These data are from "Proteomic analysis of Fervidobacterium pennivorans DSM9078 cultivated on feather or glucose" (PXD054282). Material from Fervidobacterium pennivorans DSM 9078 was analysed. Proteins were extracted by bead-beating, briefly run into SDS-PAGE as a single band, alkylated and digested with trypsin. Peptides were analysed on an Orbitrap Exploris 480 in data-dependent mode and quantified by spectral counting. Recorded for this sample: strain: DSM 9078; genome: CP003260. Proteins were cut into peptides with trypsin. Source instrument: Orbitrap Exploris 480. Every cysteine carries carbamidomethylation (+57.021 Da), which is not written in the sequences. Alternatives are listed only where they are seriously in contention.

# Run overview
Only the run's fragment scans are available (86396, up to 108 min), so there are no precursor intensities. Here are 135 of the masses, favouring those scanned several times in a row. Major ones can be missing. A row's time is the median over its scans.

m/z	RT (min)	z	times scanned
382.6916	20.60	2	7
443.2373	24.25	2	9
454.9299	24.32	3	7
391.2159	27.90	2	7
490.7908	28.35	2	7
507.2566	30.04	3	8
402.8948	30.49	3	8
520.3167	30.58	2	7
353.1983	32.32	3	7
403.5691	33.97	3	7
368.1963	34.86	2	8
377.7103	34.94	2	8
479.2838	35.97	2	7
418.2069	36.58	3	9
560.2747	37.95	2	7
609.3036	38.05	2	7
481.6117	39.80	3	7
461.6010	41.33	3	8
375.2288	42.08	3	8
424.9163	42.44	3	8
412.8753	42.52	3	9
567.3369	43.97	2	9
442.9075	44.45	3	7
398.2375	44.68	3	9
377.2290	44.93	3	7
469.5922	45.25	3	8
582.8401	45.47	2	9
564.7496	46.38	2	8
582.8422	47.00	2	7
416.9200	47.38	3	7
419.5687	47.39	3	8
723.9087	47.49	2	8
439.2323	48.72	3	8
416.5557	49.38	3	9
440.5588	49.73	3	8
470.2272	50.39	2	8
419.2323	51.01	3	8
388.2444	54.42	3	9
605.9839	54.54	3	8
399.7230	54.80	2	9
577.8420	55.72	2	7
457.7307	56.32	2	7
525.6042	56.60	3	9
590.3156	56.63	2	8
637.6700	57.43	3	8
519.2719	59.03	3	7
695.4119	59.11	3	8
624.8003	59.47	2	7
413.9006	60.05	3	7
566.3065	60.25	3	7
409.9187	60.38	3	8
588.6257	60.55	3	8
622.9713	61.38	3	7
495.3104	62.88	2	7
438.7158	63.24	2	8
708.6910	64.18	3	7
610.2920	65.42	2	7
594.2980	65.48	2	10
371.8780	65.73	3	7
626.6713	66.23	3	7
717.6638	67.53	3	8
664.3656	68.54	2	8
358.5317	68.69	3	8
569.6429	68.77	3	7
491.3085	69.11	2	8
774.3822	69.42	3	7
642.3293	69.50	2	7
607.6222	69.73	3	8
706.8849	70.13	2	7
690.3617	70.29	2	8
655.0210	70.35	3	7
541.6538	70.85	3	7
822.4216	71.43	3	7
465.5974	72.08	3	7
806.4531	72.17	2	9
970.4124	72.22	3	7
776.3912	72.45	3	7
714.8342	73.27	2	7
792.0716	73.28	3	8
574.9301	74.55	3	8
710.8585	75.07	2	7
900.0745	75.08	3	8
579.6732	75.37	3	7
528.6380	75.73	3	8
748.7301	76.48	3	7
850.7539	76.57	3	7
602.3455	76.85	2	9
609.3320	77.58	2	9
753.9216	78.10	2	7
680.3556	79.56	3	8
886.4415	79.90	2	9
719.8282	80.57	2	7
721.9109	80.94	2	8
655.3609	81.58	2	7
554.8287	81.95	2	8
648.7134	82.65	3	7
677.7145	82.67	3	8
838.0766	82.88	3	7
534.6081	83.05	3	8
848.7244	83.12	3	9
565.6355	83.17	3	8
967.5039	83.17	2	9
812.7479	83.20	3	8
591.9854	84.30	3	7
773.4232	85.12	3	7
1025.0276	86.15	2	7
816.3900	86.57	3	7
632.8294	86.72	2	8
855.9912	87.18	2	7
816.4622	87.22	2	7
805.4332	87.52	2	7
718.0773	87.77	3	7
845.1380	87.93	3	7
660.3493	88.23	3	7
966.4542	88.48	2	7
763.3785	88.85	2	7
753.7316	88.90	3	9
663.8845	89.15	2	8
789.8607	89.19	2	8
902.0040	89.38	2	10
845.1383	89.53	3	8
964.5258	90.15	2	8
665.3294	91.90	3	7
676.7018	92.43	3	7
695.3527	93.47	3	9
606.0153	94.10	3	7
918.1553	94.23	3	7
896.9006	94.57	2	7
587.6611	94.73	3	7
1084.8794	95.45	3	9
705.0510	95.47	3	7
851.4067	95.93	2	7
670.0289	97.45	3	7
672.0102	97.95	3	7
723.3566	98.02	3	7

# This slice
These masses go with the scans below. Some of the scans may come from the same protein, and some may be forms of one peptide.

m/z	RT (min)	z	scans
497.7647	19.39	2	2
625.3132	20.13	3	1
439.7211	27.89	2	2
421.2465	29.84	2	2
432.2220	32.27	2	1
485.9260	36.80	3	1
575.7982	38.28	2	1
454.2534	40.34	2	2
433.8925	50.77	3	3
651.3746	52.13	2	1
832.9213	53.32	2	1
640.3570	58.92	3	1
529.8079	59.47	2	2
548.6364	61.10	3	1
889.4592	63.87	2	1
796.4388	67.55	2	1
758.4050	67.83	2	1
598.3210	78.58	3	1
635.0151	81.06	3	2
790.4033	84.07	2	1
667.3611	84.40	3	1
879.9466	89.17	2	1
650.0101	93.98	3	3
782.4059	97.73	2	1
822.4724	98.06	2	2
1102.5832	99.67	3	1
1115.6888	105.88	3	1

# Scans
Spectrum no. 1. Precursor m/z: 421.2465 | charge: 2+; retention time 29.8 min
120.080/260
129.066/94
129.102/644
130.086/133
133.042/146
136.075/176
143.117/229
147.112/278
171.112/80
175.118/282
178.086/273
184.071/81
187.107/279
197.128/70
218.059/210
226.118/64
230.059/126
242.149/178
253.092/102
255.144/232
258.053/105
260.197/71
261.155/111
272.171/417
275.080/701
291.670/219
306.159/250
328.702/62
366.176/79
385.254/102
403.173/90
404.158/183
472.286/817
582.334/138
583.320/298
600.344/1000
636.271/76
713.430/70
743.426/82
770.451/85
Assigned peaks:
  175.118 y1
  272.171 y2
  385.254 y3
  472.286 y4
  600.344 y5
  713.430 y6
  770.451 y7
  129.066 b2
  242.149 b3
  255.144 y2-NH3
  582.334 y5-H2O
  583.320 y5-NH3
  291.670 y5-H2O++
  143.117 internal GI-CO
  171.112 internal GI
Potential peptides:
* AGIQSIPR: 99%
From: Amino acid ABC transporter membrane protein, PAAT family (Ferpe_1207, H9UCQ2)

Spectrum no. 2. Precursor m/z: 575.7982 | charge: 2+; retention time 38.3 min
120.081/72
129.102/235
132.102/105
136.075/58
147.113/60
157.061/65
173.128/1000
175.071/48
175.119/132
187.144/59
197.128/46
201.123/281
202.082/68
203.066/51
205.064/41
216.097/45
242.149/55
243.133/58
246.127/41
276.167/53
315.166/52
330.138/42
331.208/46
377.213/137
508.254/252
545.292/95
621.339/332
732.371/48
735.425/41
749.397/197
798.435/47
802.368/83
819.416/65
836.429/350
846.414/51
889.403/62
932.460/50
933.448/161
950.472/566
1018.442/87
Assigned peaks:
  175.119 y1
  276.167 y2
  377.213 y3
  508.254 y4
  621.339 y5
  749.397 y6
  836.429 y7
  950.472 y8
  201.123 b2
  315.166 b3
  732.371 y6-NH3
  932.460 y8-H2O
  933.448 y8-NH3
  173.128 a2
  202.082 internal NS
  216.097 internal SQ
  242.149 internal QL
Potential peptides:
* SLNSQLMTTR: 99%
From: S-layer protein (Ferpe_0779, H9UBK3)

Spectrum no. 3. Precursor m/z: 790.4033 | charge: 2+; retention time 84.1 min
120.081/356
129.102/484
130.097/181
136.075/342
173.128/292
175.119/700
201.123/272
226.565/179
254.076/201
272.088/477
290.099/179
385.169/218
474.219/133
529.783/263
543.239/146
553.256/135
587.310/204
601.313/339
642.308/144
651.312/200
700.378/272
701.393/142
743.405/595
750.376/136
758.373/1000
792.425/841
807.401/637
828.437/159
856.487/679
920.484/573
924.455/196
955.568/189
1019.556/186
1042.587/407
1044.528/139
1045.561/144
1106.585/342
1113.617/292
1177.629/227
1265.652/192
Assigned peaks:
  175.119 y1
  651.312 y5
  750.376 y6
  807.401 y7
  920.484 y8
  1019.556 y9
  1106.585 y10
  1177.629 y11
  290.099 b3
  474.219 b5
  587.310 y5-CH4SO
  743.405 y7-CH4SO
  856.487 y8-CH4SO
  1042.587 y10-CH4SO
  1113.617 y11-CH4SO
  272.088 b3-H2O
  385.169 b4-H2O
  543.239 b6-H2O
  642.308 b7-H2O
Potential peptides:
* DSSLASVIGVSELM[Oxidation]R: 99%
From: Amino acid ABC transporter membrane protein, PAAT family (Ferpe_1207, H9UCQ2)

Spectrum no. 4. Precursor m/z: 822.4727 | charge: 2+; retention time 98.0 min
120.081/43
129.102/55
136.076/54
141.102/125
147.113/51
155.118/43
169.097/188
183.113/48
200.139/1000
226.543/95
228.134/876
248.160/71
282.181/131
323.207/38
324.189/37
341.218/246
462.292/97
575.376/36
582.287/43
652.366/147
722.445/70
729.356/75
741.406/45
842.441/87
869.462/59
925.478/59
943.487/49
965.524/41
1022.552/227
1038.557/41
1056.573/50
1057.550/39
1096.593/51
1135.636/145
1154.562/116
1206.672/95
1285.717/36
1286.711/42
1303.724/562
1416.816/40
Assigned peaks:
  147.113 y1
  248.160 y2
  462.292 y4
  575.376 y5
  722.445 y6
  965.524 y8
  1022.552 y9
  1135.636 y10
  1206.672 y11
  1303.724 y12
  652.366 y12++
  1416.816 y13
  228.134 b2
  341.218 b3
  129.102 y1-H2O
  1285.717 y12-H2O
  323.207 b3-H2O
  324.189 b3-NH3
  200.139 a2
  141.102 internal PA-CO
  169.097 internal PA
  282.181 internal LPA
  582.287 internal PALGNE
  120.081 imm F
  1286.711 y12-H2O isotope
Potential peptides:
* NILPALGNEFITLTK: 99%
From: Amino acid ABC transporter membrane protein, PAAT family (Ferpe_1207, H9UCQ2)

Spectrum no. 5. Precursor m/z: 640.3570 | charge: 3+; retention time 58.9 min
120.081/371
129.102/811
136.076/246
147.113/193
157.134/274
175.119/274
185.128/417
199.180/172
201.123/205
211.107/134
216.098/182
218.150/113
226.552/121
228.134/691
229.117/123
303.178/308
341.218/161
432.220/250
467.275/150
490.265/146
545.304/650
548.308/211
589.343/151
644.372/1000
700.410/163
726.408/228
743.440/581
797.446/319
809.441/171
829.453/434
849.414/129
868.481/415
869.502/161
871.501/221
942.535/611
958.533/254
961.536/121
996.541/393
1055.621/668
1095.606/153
Assigned peaks:
  175.119 y1
  303.178 y2
  432.220 y3
  545.304 y4
  644.372 y5
  743.440 y6
  871.501 y7
  958.533 y8
  961.536 b8
  726.408 y6-NH3
  120.081 imm F
Potential peptides:
* FKKLEDSLSQVVLEQR: 98%
From: S-layer protein (Ferpe_0779, H9UBK3)

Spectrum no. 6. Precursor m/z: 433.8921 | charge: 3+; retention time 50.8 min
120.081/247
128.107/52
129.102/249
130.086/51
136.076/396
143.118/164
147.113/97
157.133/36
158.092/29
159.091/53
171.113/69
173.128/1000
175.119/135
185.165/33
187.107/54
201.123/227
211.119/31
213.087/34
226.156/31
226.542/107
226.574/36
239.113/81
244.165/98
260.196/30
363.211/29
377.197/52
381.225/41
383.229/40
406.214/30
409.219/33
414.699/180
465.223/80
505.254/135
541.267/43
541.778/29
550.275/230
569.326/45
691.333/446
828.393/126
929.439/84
Assigned peaks:
  175.119 y1
  377.197 y3
  505.254 y4
  691.333 y5
  828.393 y6
  414.699 y6++
  929.439 y7
  465.223 y7++
  550.275 y9++
  201.123 b2
  158.092 y1-NH3
  541.267 y9-H2O++
  173.128 a2
  143.118 internal LG-CO
  171.113 internal LG
  211.119 internal TH-CO
  239.113 internal TH
  409.219 internal GLTH
  159.091 imm W
Potential peptides:
* SLGLTHWQAMR: 99%
From: Amino acid ABC transporter membrane protein, PAAT family (Ferpe_1207, H9UCQ2)

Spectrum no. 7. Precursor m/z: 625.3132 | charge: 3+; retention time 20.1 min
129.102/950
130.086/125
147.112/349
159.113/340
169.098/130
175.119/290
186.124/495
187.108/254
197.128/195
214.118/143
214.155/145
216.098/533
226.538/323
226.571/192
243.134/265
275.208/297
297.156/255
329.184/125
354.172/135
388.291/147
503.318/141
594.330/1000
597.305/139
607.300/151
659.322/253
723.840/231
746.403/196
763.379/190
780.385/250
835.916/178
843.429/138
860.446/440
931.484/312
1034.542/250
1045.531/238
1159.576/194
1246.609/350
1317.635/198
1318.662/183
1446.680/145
Assigned peaks:
  147.112 y1
  275.208 y2
  388.291 y3
  503.318 y4
  746.403 y6
  860.446 y7
  931.484 y8
  1045.531 y9
  1159.576 y10
  1246.609 y11
  1317.635 y12
  659.322 y12++
  1446.680 y13
  723.840 y13++
  780.385 y14++
  187.108 b2
  129.102 y1-H2O
  130.086 y1-NH3
  169.098 b2-H2O
  297.156 b3-H2O
  159.113 a2
  216.098 internal SQ
  243.134 internal LE
  329.184 internal SQL
Potential peptides:
* VSQLEASNNANNEDIKK: 99%
From: S-layer protein (Ferpe_0779, H9UBK3)

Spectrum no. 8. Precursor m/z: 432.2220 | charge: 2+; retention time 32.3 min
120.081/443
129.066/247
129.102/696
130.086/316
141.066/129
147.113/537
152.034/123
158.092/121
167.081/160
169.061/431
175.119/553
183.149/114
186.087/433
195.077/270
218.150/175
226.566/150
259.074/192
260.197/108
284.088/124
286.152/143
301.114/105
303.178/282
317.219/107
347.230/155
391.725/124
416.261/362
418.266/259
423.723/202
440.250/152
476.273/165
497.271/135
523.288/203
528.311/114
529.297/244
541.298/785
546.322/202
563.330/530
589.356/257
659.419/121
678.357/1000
Assigned peaks:
  175.119 y1
  303.178 y2
  416.261 y3
  563.330 y4
  678.357 y5
  186.087 b2
  301.114 b3
  286.152 y2-NH3
  169.061 b2-NH3
  284.088 b3-NH3
  158.092 a2
  120.081 imm F
Potential peptides:
* GQDFLQR: 99%
From: S-layer protein (Ferpe_0779, H9UBK3)
Likely co-fragmented peptide: KPVDTPLQTGLK, 3+, precursor 432.92. Ions: y1 147.113, y2 260.197, y3 317.219, y4 418.266, b4 440.250, b5 541.298, y5 546.322

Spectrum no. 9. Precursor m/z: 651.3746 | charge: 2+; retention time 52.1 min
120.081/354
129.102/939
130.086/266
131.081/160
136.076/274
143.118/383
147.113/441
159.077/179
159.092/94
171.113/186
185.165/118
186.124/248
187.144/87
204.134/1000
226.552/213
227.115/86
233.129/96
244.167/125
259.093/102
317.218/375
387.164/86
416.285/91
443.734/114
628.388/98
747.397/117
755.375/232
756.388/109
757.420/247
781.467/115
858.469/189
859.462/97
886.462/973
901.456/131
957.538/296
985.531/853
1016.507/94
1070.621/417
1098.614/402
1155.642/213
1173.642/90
Assigned peaks:
  147.113 y1
  204.134 y2
  317.218 y3
  416.285 y4
  757.420 b7
  886.462 b8
  443.734 b8++
  985.531 b9
  1098.614 b10
  1155.642 b11
  129.102 y1-H2O
  130.086 y1-NH3
  186.124 y2-H2O
  227.115 b2-NH3
  858.469 a8
  957.538 a9
  1070.621 a10
  131.081 internal GT-CO
  143.118 internal LG-CO
  159.077 internal GT
  171.113 internal LG
  259.093 internal EE
Potential peptides:
* SRLGTIEEVIGK: 75%
* SRIGTIEEVLGK: 25%
I/L variants: identical fragment masses.
From: S-layer protein (Ferpe_0779, H9UBK3)

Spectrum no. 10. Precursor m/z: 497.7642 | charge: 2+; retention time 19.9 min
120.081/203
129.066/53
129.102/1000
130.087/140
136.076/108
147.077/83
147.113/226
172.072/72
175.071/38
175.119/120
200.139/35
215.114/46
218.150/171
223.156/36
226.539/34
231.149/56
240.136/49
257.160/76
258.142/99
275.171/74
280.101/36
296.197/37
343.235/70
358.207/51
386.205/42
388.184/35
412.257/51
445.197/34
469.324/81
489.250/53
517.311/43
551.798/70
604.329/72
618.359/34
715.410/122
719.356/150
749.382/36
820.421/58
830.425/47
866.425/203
Assigned peaks:
  147.113 y1
  275.171 y2
  604.329 y5
  719.356 y6
  866.425 y7
  129.102 y1-H2O
  130.087 y1-NH3
  257.160 y2-H2O
  258.142 y2-NH3
  386.205 y3-H2O
  489.250 prec-NH3++
  120.081 imm F
Potential peptides:
* KFDSLEQK: 99%
From: S-layer protein (Ferpe_0779, H9UBK3)

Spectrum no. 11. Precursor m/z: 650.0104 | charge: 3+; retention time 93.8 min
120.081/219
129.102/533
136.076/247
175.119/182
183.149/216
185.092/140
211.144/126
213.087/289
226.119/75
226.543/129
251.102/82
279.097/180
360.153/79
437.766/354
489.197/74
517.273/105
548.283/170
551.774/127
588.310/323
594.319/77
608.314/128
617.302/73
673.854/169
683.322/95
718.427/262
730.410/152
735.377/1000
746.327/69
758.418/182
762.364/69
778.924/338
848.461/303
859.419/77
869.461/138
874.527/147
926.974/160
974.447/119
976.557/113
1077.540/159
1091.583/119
Assigned peaks: no ion series assigned
Potential peptides: no peptide assigned

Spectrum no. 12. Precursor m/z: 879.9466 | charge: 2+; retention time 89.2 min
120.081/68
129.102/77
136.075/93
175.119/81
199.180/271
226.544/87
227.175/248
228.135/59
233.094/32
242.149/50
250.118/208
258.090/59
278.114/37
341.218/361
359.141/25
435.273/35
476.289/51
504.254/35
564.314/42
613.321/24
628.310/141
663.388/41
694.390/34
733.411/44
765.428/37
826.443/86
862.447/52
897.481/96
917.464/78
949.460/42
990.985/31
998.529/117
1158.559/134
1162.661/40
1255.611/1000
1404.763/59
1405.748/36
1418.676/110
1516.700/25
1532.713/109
Assigned peaks:
  175.119 y1
  435.273 y3
  564.314 y4
  663.388 y5
  826.443 y6
  897.481 y7
  998.529 y8
  1158.559 y9
  1255.611 y10
  628.310 y10++
  1418.676 y11
  1532.713 y12
  227.175 b2
  341.218 b3
  199.180 a2
  228.135 internal IN
  250.118 internal NY-CO
  258.090 internal PC
  278.114 internal NY
  359.141 internal PCT
  120.081 imm F
  136.075 imm Y
Potential peptides:
* LINYPCTAYVEFLR: 99%
From: Amino acid ABC transporter membrane protein, PAAT family (Ferpe_1207, H9UCQ2)

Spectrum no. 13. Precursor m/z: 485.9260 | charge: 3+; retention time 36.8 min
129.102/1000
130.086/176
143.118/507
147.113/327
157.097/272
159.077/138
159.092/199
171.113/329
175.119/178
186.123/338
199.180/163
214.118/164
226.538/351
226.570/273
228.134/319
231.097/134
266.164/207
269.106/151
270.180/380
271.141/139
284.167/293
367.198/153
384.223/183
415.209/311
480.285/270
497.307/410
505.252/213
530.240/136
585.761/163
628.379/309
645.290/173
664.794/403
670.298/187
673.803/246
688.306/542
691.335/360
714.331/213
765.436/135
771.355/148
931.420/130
Against scan 6, this peptide measures about 156.10 Da heavier. Recurring here: that scan's y1, y4 and y5.
Assigned peaks:
  175.119 y1
  505.252 y4
  691.335 y5
  628.379 b6
  765.436 b7
  159.092 imm W
Potential peptides:
* RSLGLTHWQAMR: 80%
From: Amino acid ABC transporter membrane protein, PAAT family (Ferpe_1207, H9UCQ2), if the peptide is right

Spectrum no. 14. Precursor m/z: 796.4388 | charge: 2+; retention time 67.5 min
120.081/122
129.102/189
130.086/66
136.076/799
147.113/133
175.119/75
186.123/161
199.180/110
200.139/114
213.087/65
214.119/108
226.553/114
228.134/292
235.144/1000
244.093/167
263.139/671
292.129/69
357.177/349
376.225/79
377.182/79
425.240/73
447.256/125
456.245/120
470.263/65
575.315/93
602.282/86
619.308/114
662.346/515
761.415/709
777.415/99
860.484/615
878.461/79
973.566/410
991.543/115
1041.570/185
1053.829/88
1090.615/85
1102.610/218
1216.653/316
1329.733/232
Assigned peaks:
  147.113 y1
  447.256 y4
  575.315 y5
  662.346 y6
  761.415 y7
  860.484 y8
  973.566 y9
  1102.610 y10
  1216.653 y11
  1329.733 y12
  263.139 b2
  376.225 b3
  619.308 b5
  129.102 y1-H2O
  130.086 y1-NH3
  602.282 b5-NH3
  235.144 a2
  200.139 internal LN-CO
  228.134 internal LN
  244.093 internal NE
  357.177 internal LNE
  456.245 internal VLNE
  470.263 internal LNEL
  136.076 imm Y
Potential peptides:
* YVLNELVVSQNSVK: 99%
From: S-layer protein (Ferpe_0779, H9UBK3)

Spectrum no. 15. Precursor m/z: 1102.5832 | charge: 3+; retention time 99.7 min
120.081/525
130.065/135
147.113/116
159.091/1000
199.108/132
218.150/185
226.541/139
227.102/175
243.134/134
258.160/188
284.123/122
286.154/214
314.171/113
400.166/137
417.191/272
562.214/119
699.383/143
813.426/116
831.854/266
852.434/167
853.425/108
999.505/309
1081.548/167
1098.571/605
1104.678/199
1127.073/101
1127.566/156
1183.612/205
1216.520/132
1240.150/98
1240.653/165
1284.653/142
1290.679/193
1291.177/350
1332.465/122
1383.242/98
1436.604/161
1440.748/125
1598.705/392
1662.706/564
Assigned peaks:
  1127.073 y19++
  1183.612 y20++
  1240.150 y21++
  1290.679 y22++
  243.134 b2
  314.171 b3
  120.081 imm F
  1127.566 y19++ isotope
  1240.653 y21++ isotope
  1291.177 y22++ isotope
Potential peptides:
* LEALDALTIINTFSNLEVLSNRFDQLEAR: 60%
From: S-layer protein (Ferpe_0779, H9UBK3), if the peptide is right

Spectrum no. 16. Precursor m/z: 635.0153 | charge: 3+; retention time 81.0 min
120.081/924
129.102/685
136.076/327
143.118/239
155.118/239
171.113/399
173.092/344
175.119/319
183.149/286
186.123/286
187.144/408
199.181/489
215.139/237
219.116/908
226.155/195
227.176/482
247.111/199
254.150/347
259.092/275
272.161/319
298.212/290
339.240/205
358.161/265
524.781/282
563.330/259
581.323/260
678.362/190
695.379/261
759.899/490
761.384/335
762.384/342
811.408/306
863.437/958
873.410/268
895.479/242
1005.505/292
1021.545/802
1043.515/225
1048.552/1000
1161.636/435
Relative to scan 8, the neutral mass is about 1039.59 Da heavier. Recurring here: that scan's y1, y4 and y5.
Assigned peaks:
  175.119 y1
  563.330 y4
  678.362 y5
  863.437 y7
  1048.552 y9
  524.781 y9++
  1161.636 y10
  581.323 y10++
  695.379 y12++
  759.899 y13++
  895.479 y16++
  171.113 b2
  272.161 b3
  254.150 b3-H2O
  143.118 a2
  186.123 internal GK
  187.144 internal TI-CO
  215.139 internal TI
  259.092 internal EE
  358.161 internal EEV
  120.081 imm F
Potential peptides:
* LGTIEEVIGKGQDFLQR: 75%
* IGTIEEVLGKGQDFLQR: 25%
I/L variants: identical fragment masses.
From: S-layer protein (Ferpe_0779, H9UBK3)

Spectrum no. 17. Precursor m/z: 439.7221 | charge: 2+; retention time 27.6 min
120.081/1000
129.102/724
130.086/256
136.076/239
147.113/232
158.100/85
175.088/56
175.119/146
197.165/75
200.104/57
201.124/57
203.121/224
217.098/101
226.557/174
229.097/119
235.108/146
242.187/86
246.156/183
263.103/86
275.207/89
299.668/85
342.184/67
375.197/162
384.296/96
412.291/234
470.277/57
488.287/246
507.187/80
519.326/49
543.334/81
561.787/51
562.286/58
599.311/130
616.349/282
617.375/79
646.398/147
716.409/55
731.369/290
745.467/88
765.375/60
Assigned peaks:
  175.119 y1
  246.156 y2
  375.197 y3
  488.287 y4
  616.349 y5
  731.369 y6
  263.103 b2
  470.277 y4-H2O
  599.311 y5-NH3
  299.668 y5-H2O++
  235.108 a2
  120.081 imm F
Potential peptides:
* FDQLEAR: 99%
From: S-layer protein (Ferpe_0779, H9UBK3)

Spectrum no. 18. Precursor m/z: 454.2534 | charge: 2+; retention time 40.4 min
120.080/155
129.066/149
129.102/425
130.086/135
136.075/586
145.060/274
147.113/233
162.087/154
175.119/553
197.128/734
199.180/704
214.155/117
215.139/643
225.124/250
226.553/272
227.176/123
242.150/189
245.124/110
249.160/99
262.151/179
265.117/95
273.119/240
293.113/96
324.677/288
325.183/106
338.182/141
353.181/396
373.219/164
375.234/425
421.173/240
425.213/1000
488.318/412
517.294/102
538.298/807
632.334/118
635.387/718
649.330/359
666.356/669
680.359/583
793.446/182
Assigned peaks:
  175.119 y1
  262.151 y2
  375.234 y3
  488.318 y4
  635.387 y5
  145.060 b2
  273.119 b3
  373.219 y6-H2O++
  245.124 a3
  120.080 imm F
Potential peptides:
* SGQFIISR: 99%
From: Amino acid ABC transporter membrane protein, PAAT family (Ferpe_1207, H9UCQ2)

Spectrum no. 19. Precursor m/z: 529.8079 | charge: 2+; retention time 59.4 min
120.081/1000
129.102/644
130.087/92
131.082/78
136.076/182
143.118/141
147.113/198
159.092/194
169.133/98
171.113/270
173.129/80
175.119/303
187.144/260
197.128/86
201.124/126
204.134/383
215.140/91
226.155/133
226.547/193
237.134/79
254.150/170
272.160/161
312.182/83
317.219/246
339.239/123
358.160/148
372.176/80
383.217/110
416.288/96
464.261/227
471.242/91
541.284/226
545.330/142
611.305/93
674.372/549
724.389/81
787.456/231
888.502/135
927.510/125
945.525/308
Assigned peaks:
  147.113 y1
  204.134 y2
  317.219 y3
  416.288 y4
  545.330 y5
  674.372 y6
  787.456 y7
  888.502 y8
  945.525 y9
  171.113 b2
  272.160 b3
  129.102 y1-H2O
  130.087 y1-NH3
  927.510 y9-H2O
  464.261 y9-H2O++
  254.150 b3-H2O
  724.389 b7-H2O
  143.118 a2
  187.144 internal TI-CO
  197.128 internal TI-H2O
  215.140 internal TI
  358.160 internal EEV
  372.176 internal IEE
  471.242 internal IEEV
Potential peptides:
* LGTIEEVIGK: 75%
* IGTIEEVLGK: 25%
I/L variants: identical fragment masses.
From: S-layer protein (Ferpe_0779, H9UBK3)

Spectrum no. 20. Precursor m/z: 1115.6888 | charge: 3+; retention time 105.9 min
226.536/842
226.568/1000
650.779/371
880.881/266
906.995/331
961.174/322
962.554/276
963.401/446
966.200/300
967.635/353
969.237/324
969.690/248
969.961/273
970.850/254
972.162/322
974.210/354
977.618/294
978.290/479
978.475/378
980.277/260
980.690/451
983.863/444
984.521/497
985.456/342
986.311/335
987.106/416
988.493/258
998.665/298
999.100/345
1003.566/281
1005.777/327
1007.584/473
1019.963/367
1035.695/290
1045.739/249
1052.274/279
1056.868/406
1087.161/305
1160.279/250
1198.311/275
Assigned peaks: no ion series assigned
Potential peptides: unassigned

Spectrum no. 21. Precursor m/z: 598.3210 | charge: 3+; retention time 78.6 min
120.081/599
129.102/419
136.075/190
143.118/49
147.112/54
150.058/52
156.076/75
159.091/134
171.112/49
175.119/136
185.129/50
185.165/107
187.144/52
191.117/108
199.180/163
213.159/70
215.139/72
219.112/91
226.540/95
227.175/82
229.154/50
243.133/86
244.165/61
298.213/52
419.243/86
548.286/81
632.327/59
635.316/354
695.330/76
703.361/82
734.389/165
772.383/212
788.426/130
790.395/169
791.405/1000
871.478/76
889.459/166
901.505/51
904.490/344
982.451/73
Assigned peaks:
  175.119 y1
  419.243 y3
  548.286 y4
  635.316 y5
  734.389 y6
  791.405 y7
  904.490 y8
  632.327 b6
  703.361 b7
  790.395 b8
  889.459 b9
  772.383 b8-H2O
  143.118 internal IG-CO
  171.112 internal IG
  185.129 internal LA
  185.165 internal VI-CO
  213.159 internal VI
  215.139 internal EL-CO
  243.133 internal EL
Potential peptides:
* TKDSSLASVIGVSELMR: 99%
From: Amino acid ABC transporter membrane protein, PAAT family (Ferpe_1207, H9UCQ2)

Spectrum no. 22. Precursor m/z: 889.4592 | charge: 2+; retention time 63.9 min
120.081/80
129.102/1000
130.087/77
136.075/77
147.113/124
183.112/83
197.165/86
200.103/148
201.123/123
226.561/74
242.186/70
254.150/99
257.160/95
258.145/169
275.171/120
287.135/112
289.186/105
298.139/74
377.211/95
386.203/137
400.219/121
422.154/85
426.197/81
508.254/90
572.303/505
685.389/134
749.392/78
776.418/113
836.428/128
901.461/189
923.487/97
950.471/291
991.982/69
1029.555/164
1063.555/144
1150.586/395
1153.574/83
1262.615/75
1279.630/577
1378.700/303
Against scan 2, this peptide measures about 627.32 Da heavier. Recurring here: scan 2's y3, y4, y6, y7 and y8.
Assigned peaks:
  377.211 y3
  508.254 y4
  749.392 y6
  836.428 y7
  950.471 y8
  1063.555 y9
  1150.586 y10
  1279.630 y11
  1378.700 y12
  201.123 b2
  400.219 b4
  183.112 b2-H2O
  254.150 b3-H2O
  287.135 internal SAQ
  386.203 internal SAQV
Potential peptides:
* LSAQVESLNSQLMTTR: 99%
From: S-layer protein (Ferpe_0779, H9UBK3)
Likely co-fragmented peptide: KLYEELFTEQEEVKTDIPAEQK, 3+, precursor 889.79. Ions: y1 147.113, b2 242.186, y2 275.171, y5 572.303, y6 685.389, b6 776.418, y8 901.461, b7 923.487, y9 1029.555, b9 1153.574

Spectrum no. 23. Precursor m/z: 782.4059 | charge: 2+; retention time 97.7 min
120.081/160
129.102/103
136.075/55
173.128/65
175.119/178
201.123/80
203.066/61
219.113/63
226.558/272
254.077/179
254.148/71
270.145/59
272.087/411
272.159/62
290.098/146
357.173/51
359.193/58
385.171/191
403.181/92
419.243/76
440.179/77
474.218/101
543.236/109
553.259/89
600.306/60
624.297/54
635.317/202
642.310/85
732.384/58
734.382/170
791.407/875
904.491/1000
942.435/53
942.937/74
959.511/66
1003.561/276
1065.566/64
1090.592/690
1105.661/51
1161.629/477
Compared with scan 3, the neutral mass is about 15.99 Da lighter. The peaks in common include scan 3's b3, b5 and y1. Shifted by that mass: scan 3's y5 to 635.317, y6 to 734.382, y7 to 791.407, y8 to 904.491, y9 to 1003.561.
Assigned peaks:
  175.119 y1
  419.243 y3
  635.317 y5
  734.382 y6
  791.407 y7
  904.491 y8
  1003.561 y9
  1090.592 y10
  1161.629 y11
  203.066 b2
  290.098 b3
  403.181 b4
  474.218 b5
  272.087 b3-H2O
  385.171 b4-H2O
  543.236 b6-H2O
  642.310 b7-H2O
  173.128 internal SL-CO
  201.123 internal SL
  254.148 internal SLA-H2O
  272.159 internal SLA
  359.193 internal SSLA
Potential peptides:
* DSSLASVIGVSELMR: 99%
From: Amino acid ABC transporter membrane protein, PAAT family (Ferpe_1207, H9UCQ2)

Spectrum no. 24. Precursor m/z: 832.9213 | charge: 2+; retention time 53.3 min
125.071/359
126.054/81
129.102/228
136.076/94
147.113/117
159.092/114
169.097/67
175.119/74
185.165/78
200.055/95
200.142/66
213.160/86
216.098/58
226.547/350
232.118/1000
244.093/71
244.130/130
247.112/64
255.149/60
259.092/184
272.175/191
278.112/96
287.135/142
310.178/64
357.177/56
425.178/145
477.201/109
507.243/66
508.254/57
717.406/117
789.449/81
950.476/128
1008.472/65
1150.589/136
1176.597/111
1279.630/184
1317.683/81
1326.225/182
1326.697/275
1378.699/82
Against scan 22, this peptide measures about 113.08 Da lighter. Shared peaks include that scan's y4, y8, y10, y11 and y12. Shifted by that mass: scan 22's b4 to 287.135 (b3 here).
Assigned peaks:
  175.119 y1
  508.254 y4
  950.476 y8
  1150.589 y10
  1279.630 y11
  1378.699 y12
  287.135 b3
Potential peptides:
* SAQVESLNSQLMTTR: 85%
From: S-layer protein (Ferpe_0779, H9UBK3)

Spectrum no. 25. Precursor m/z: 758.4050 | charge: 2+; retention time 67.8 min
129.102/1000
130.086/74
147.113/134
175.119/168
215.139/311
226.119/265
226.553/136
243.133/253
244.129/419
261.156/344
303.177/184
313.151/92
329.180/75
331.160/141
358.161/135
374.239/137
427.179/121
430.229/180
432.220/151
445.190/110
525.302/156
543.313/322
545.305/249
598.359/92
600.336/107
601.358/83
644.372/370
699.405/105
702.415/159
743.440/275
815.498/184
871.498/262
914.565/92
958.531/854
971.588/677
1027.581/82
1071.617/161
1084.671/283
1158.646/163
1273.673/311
Against scan 5, the neutral mass is about 403.25 Da lighter. Shared peaks include scan 5's y1, y2, y3, y4, y5, y6, y7 and y8.
Assigned peaks:
  175.119 y1
  303.177 y2
  432.220 y3
  545.305 y4
  644.372 y5
  743.440 y6
  871.498 y7
  958.531 y8
  1071.617 y9
  1158.646 y10
  1273.673 y11
  243.133 b2
  358.161 b3
  445.190 b4
  427.179 b4-H2O
  215.139 a2
  329.180 internal LSQ
Potential peptides:
* LEDSLSQVVLEQR: 99%
From: S-layer protein (Ferpe_0779, H9UBK3)

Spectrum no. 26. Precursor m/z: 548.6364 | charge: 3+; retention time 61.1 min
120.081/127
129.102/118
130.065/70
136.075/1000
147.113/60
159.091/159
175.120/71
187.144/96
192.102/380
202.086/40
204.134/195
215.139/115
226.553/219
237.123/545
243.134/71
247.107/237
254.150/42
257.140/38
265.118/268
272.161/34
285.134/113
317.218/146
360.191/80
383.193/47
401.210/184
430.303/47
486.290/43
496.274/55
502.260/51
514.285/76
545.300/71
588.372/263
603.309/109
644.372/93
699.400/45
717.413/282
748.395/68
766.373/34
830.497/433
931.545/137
Relative to scan 25, the neutral mass is about 128.09 Da heavier. Recurring here: scan 25's y1, y4 and y5.
Assigned peaks:
  175.120 y1
  545.300 y4
  644.372 y5
Potential peptides:
* KLEDSLSQVVLEQR: 60%
From: S-layer protein (Ferpe_0779, H9UBK3), if the peptide is right

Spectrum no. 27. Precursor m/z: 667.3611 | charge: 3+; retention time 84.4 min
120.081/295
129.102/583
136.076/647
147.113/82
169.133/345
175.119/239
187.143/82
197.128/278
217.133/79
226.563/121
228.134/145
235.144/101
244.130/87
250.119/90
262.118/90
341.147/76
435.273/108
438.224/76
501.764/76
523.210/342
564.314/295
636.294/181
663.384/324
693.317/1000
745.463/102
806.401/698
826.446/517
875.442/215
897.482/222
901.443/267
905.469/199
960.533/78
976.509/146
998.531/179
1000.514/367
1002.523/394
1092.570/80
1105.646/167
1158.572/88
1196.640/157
Compared with scan 12, the neutral mass is about 241.18 Da heavier. The peaks in common include that scan's y1, y3, y4, y5, y6, y7, y8 and y9.
Assigned peaks:
  175.119 y1
  435.273 y3
  564.314 y4
  663.384 y5
  826.446 y6
  897.482 y7
  998.531 y8
  1158.572 y9
  745.463 b6
  169.133 b3-H2O++
  120.081 imm F
  136.076 imm Y
Potential peptides:
* IKLINYPCTAYVEFLR: 99%
From: Amino acid ABC transporter membrane protein, PAAT family (Ferpe_1207, H9UCQ2)
Likely co-fragmented peptide: MKLGNELDVPVIGLGCMR, 3+, precursor 668.01. Ions: y4 523.210, y5 636.294, y6 693.317, y7 806.401, b8 901.443, y8 905.469, b9 1000.514, y9 1002.523, b11 1196.640

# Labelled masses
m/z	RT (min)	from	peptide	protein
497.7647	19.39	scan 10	KFDSLEQK	S-layer protein (H9UBK3)
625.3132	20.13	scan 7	VSQLEASNNANNEDIKK	S-layer protein (H9UBK3)
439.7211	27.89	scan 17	FDQLEAR	S-layer protein (H9UBK3)
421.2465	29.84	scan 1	AGIQSIPR	Amino acid ABC transporter membrane protein, PAAT family (H9UCQ2)
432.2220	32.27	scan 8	GQDFLQR	S-layer protein (H9UBK3)
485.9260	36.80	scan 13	RSLGLTHWQAMR (uncertain)	Amino acid ABC transporter membrane protein, PAAT family (H9UCQ2), if the peptide is right
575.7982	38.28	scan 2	SLNSQLMTTR	S-layer protein (H9UBK3)
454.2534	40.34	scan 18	SGQFIISR	Amino acid ABC transporter membrane protein, PAAT family (H9UCQ2)
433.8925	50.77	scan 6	SLGLTHWQAMR	Amino acid ABC transporter membrane protein, PAAT family (H9UCQ2)
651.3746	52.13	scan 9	SRLGTIEEVIGK (I or L uncertain)	S-layer protein (H9UBK3)
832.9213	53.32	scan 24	SAQVESLNSQLMTTR	S-layer protein (H9UBK3)
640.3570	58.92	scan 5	FKKLEDSLSQVVLEQR	S-layer protein (H9UBK3)
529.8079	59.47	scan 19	LGTIEEVIGK (I or L uncertain)	S-layer protein (H9UBK3)
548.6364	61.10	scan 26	KLEDSLSQVVLEQR (uncertain)	S-layer protein (H9UBK3), if the peptide is right
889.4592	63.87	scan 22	LSAQVESLNSQLMTTR	S-layer protein (H9UBK3)
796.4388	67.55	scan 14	YVLNELVVSQNSVK	S-layer protein (H9UBK3)
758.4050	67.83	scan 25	LEDSLSQVVLEQR	S-layer protein (H9UBK3)
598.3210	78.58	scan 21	TKDSSLASVIGVSELMR	Amino acid ABC transporter membrane protein, PAAT family (H9UCQ2)
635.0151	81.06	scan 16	LGTIEEVIGKGQDFLQR (I or L uncertain)	S-layer protein (H9UBK3)
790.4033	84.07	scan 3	DSSLASVIGVSELM[Oxidation]R	Amino acid ABC transporter membrane protein, PAAT family (H9UCQ2)
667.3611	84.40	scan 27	IKLINYPCTAYVEFLR	Amino acid ABC transporter membrane protein, PAAT family (H9UCQ2)
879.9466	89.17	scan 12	LINYPCTAYVEFLR	Amino acid ABC transporter membrane protein, PAAT family (H9UCQ2)
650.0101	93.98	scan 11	unlabelled	-
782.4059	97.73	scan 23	DSSLASVIGVSELMR	Amino acid ABC transporter membrane protein, PAAT family (H9UCQ2)
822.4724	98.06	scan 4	NILPALGNEFITLTK	Amino acid ABC transporter membrane protein, PAAT family (H9UCQ2)
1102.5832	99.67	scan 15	LEALDALTIINTFSNLEVLSNRFDQLEAR (uncertain)	S-layer protein (H9UBK3), if the peptide is right
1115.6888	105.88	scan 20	unlabelled	-

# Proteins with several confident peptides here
- Scans 1, 3, 4, 6, 12, 18, 21, 23 and 27: 8 peptides of Amino acid ABC transporter membrane protein, PAAT family (Ferpe_1207, H9UCQ2). These scans cover residues 47-62, 108-115, 123-133 and 143-180 of its 216 residues. Scan 13 may belong here too.
- Scans 2, 5, 7, 8, 9, 10, 14, 16, 17, 19, 22, 24 and 25: 13 peptides of S-layer protein (Ferpe_0779, H9UBK3). These scans cover residues 287-305 and 328-405 of its 425 residues. Scans 15 and 26 may belong here too.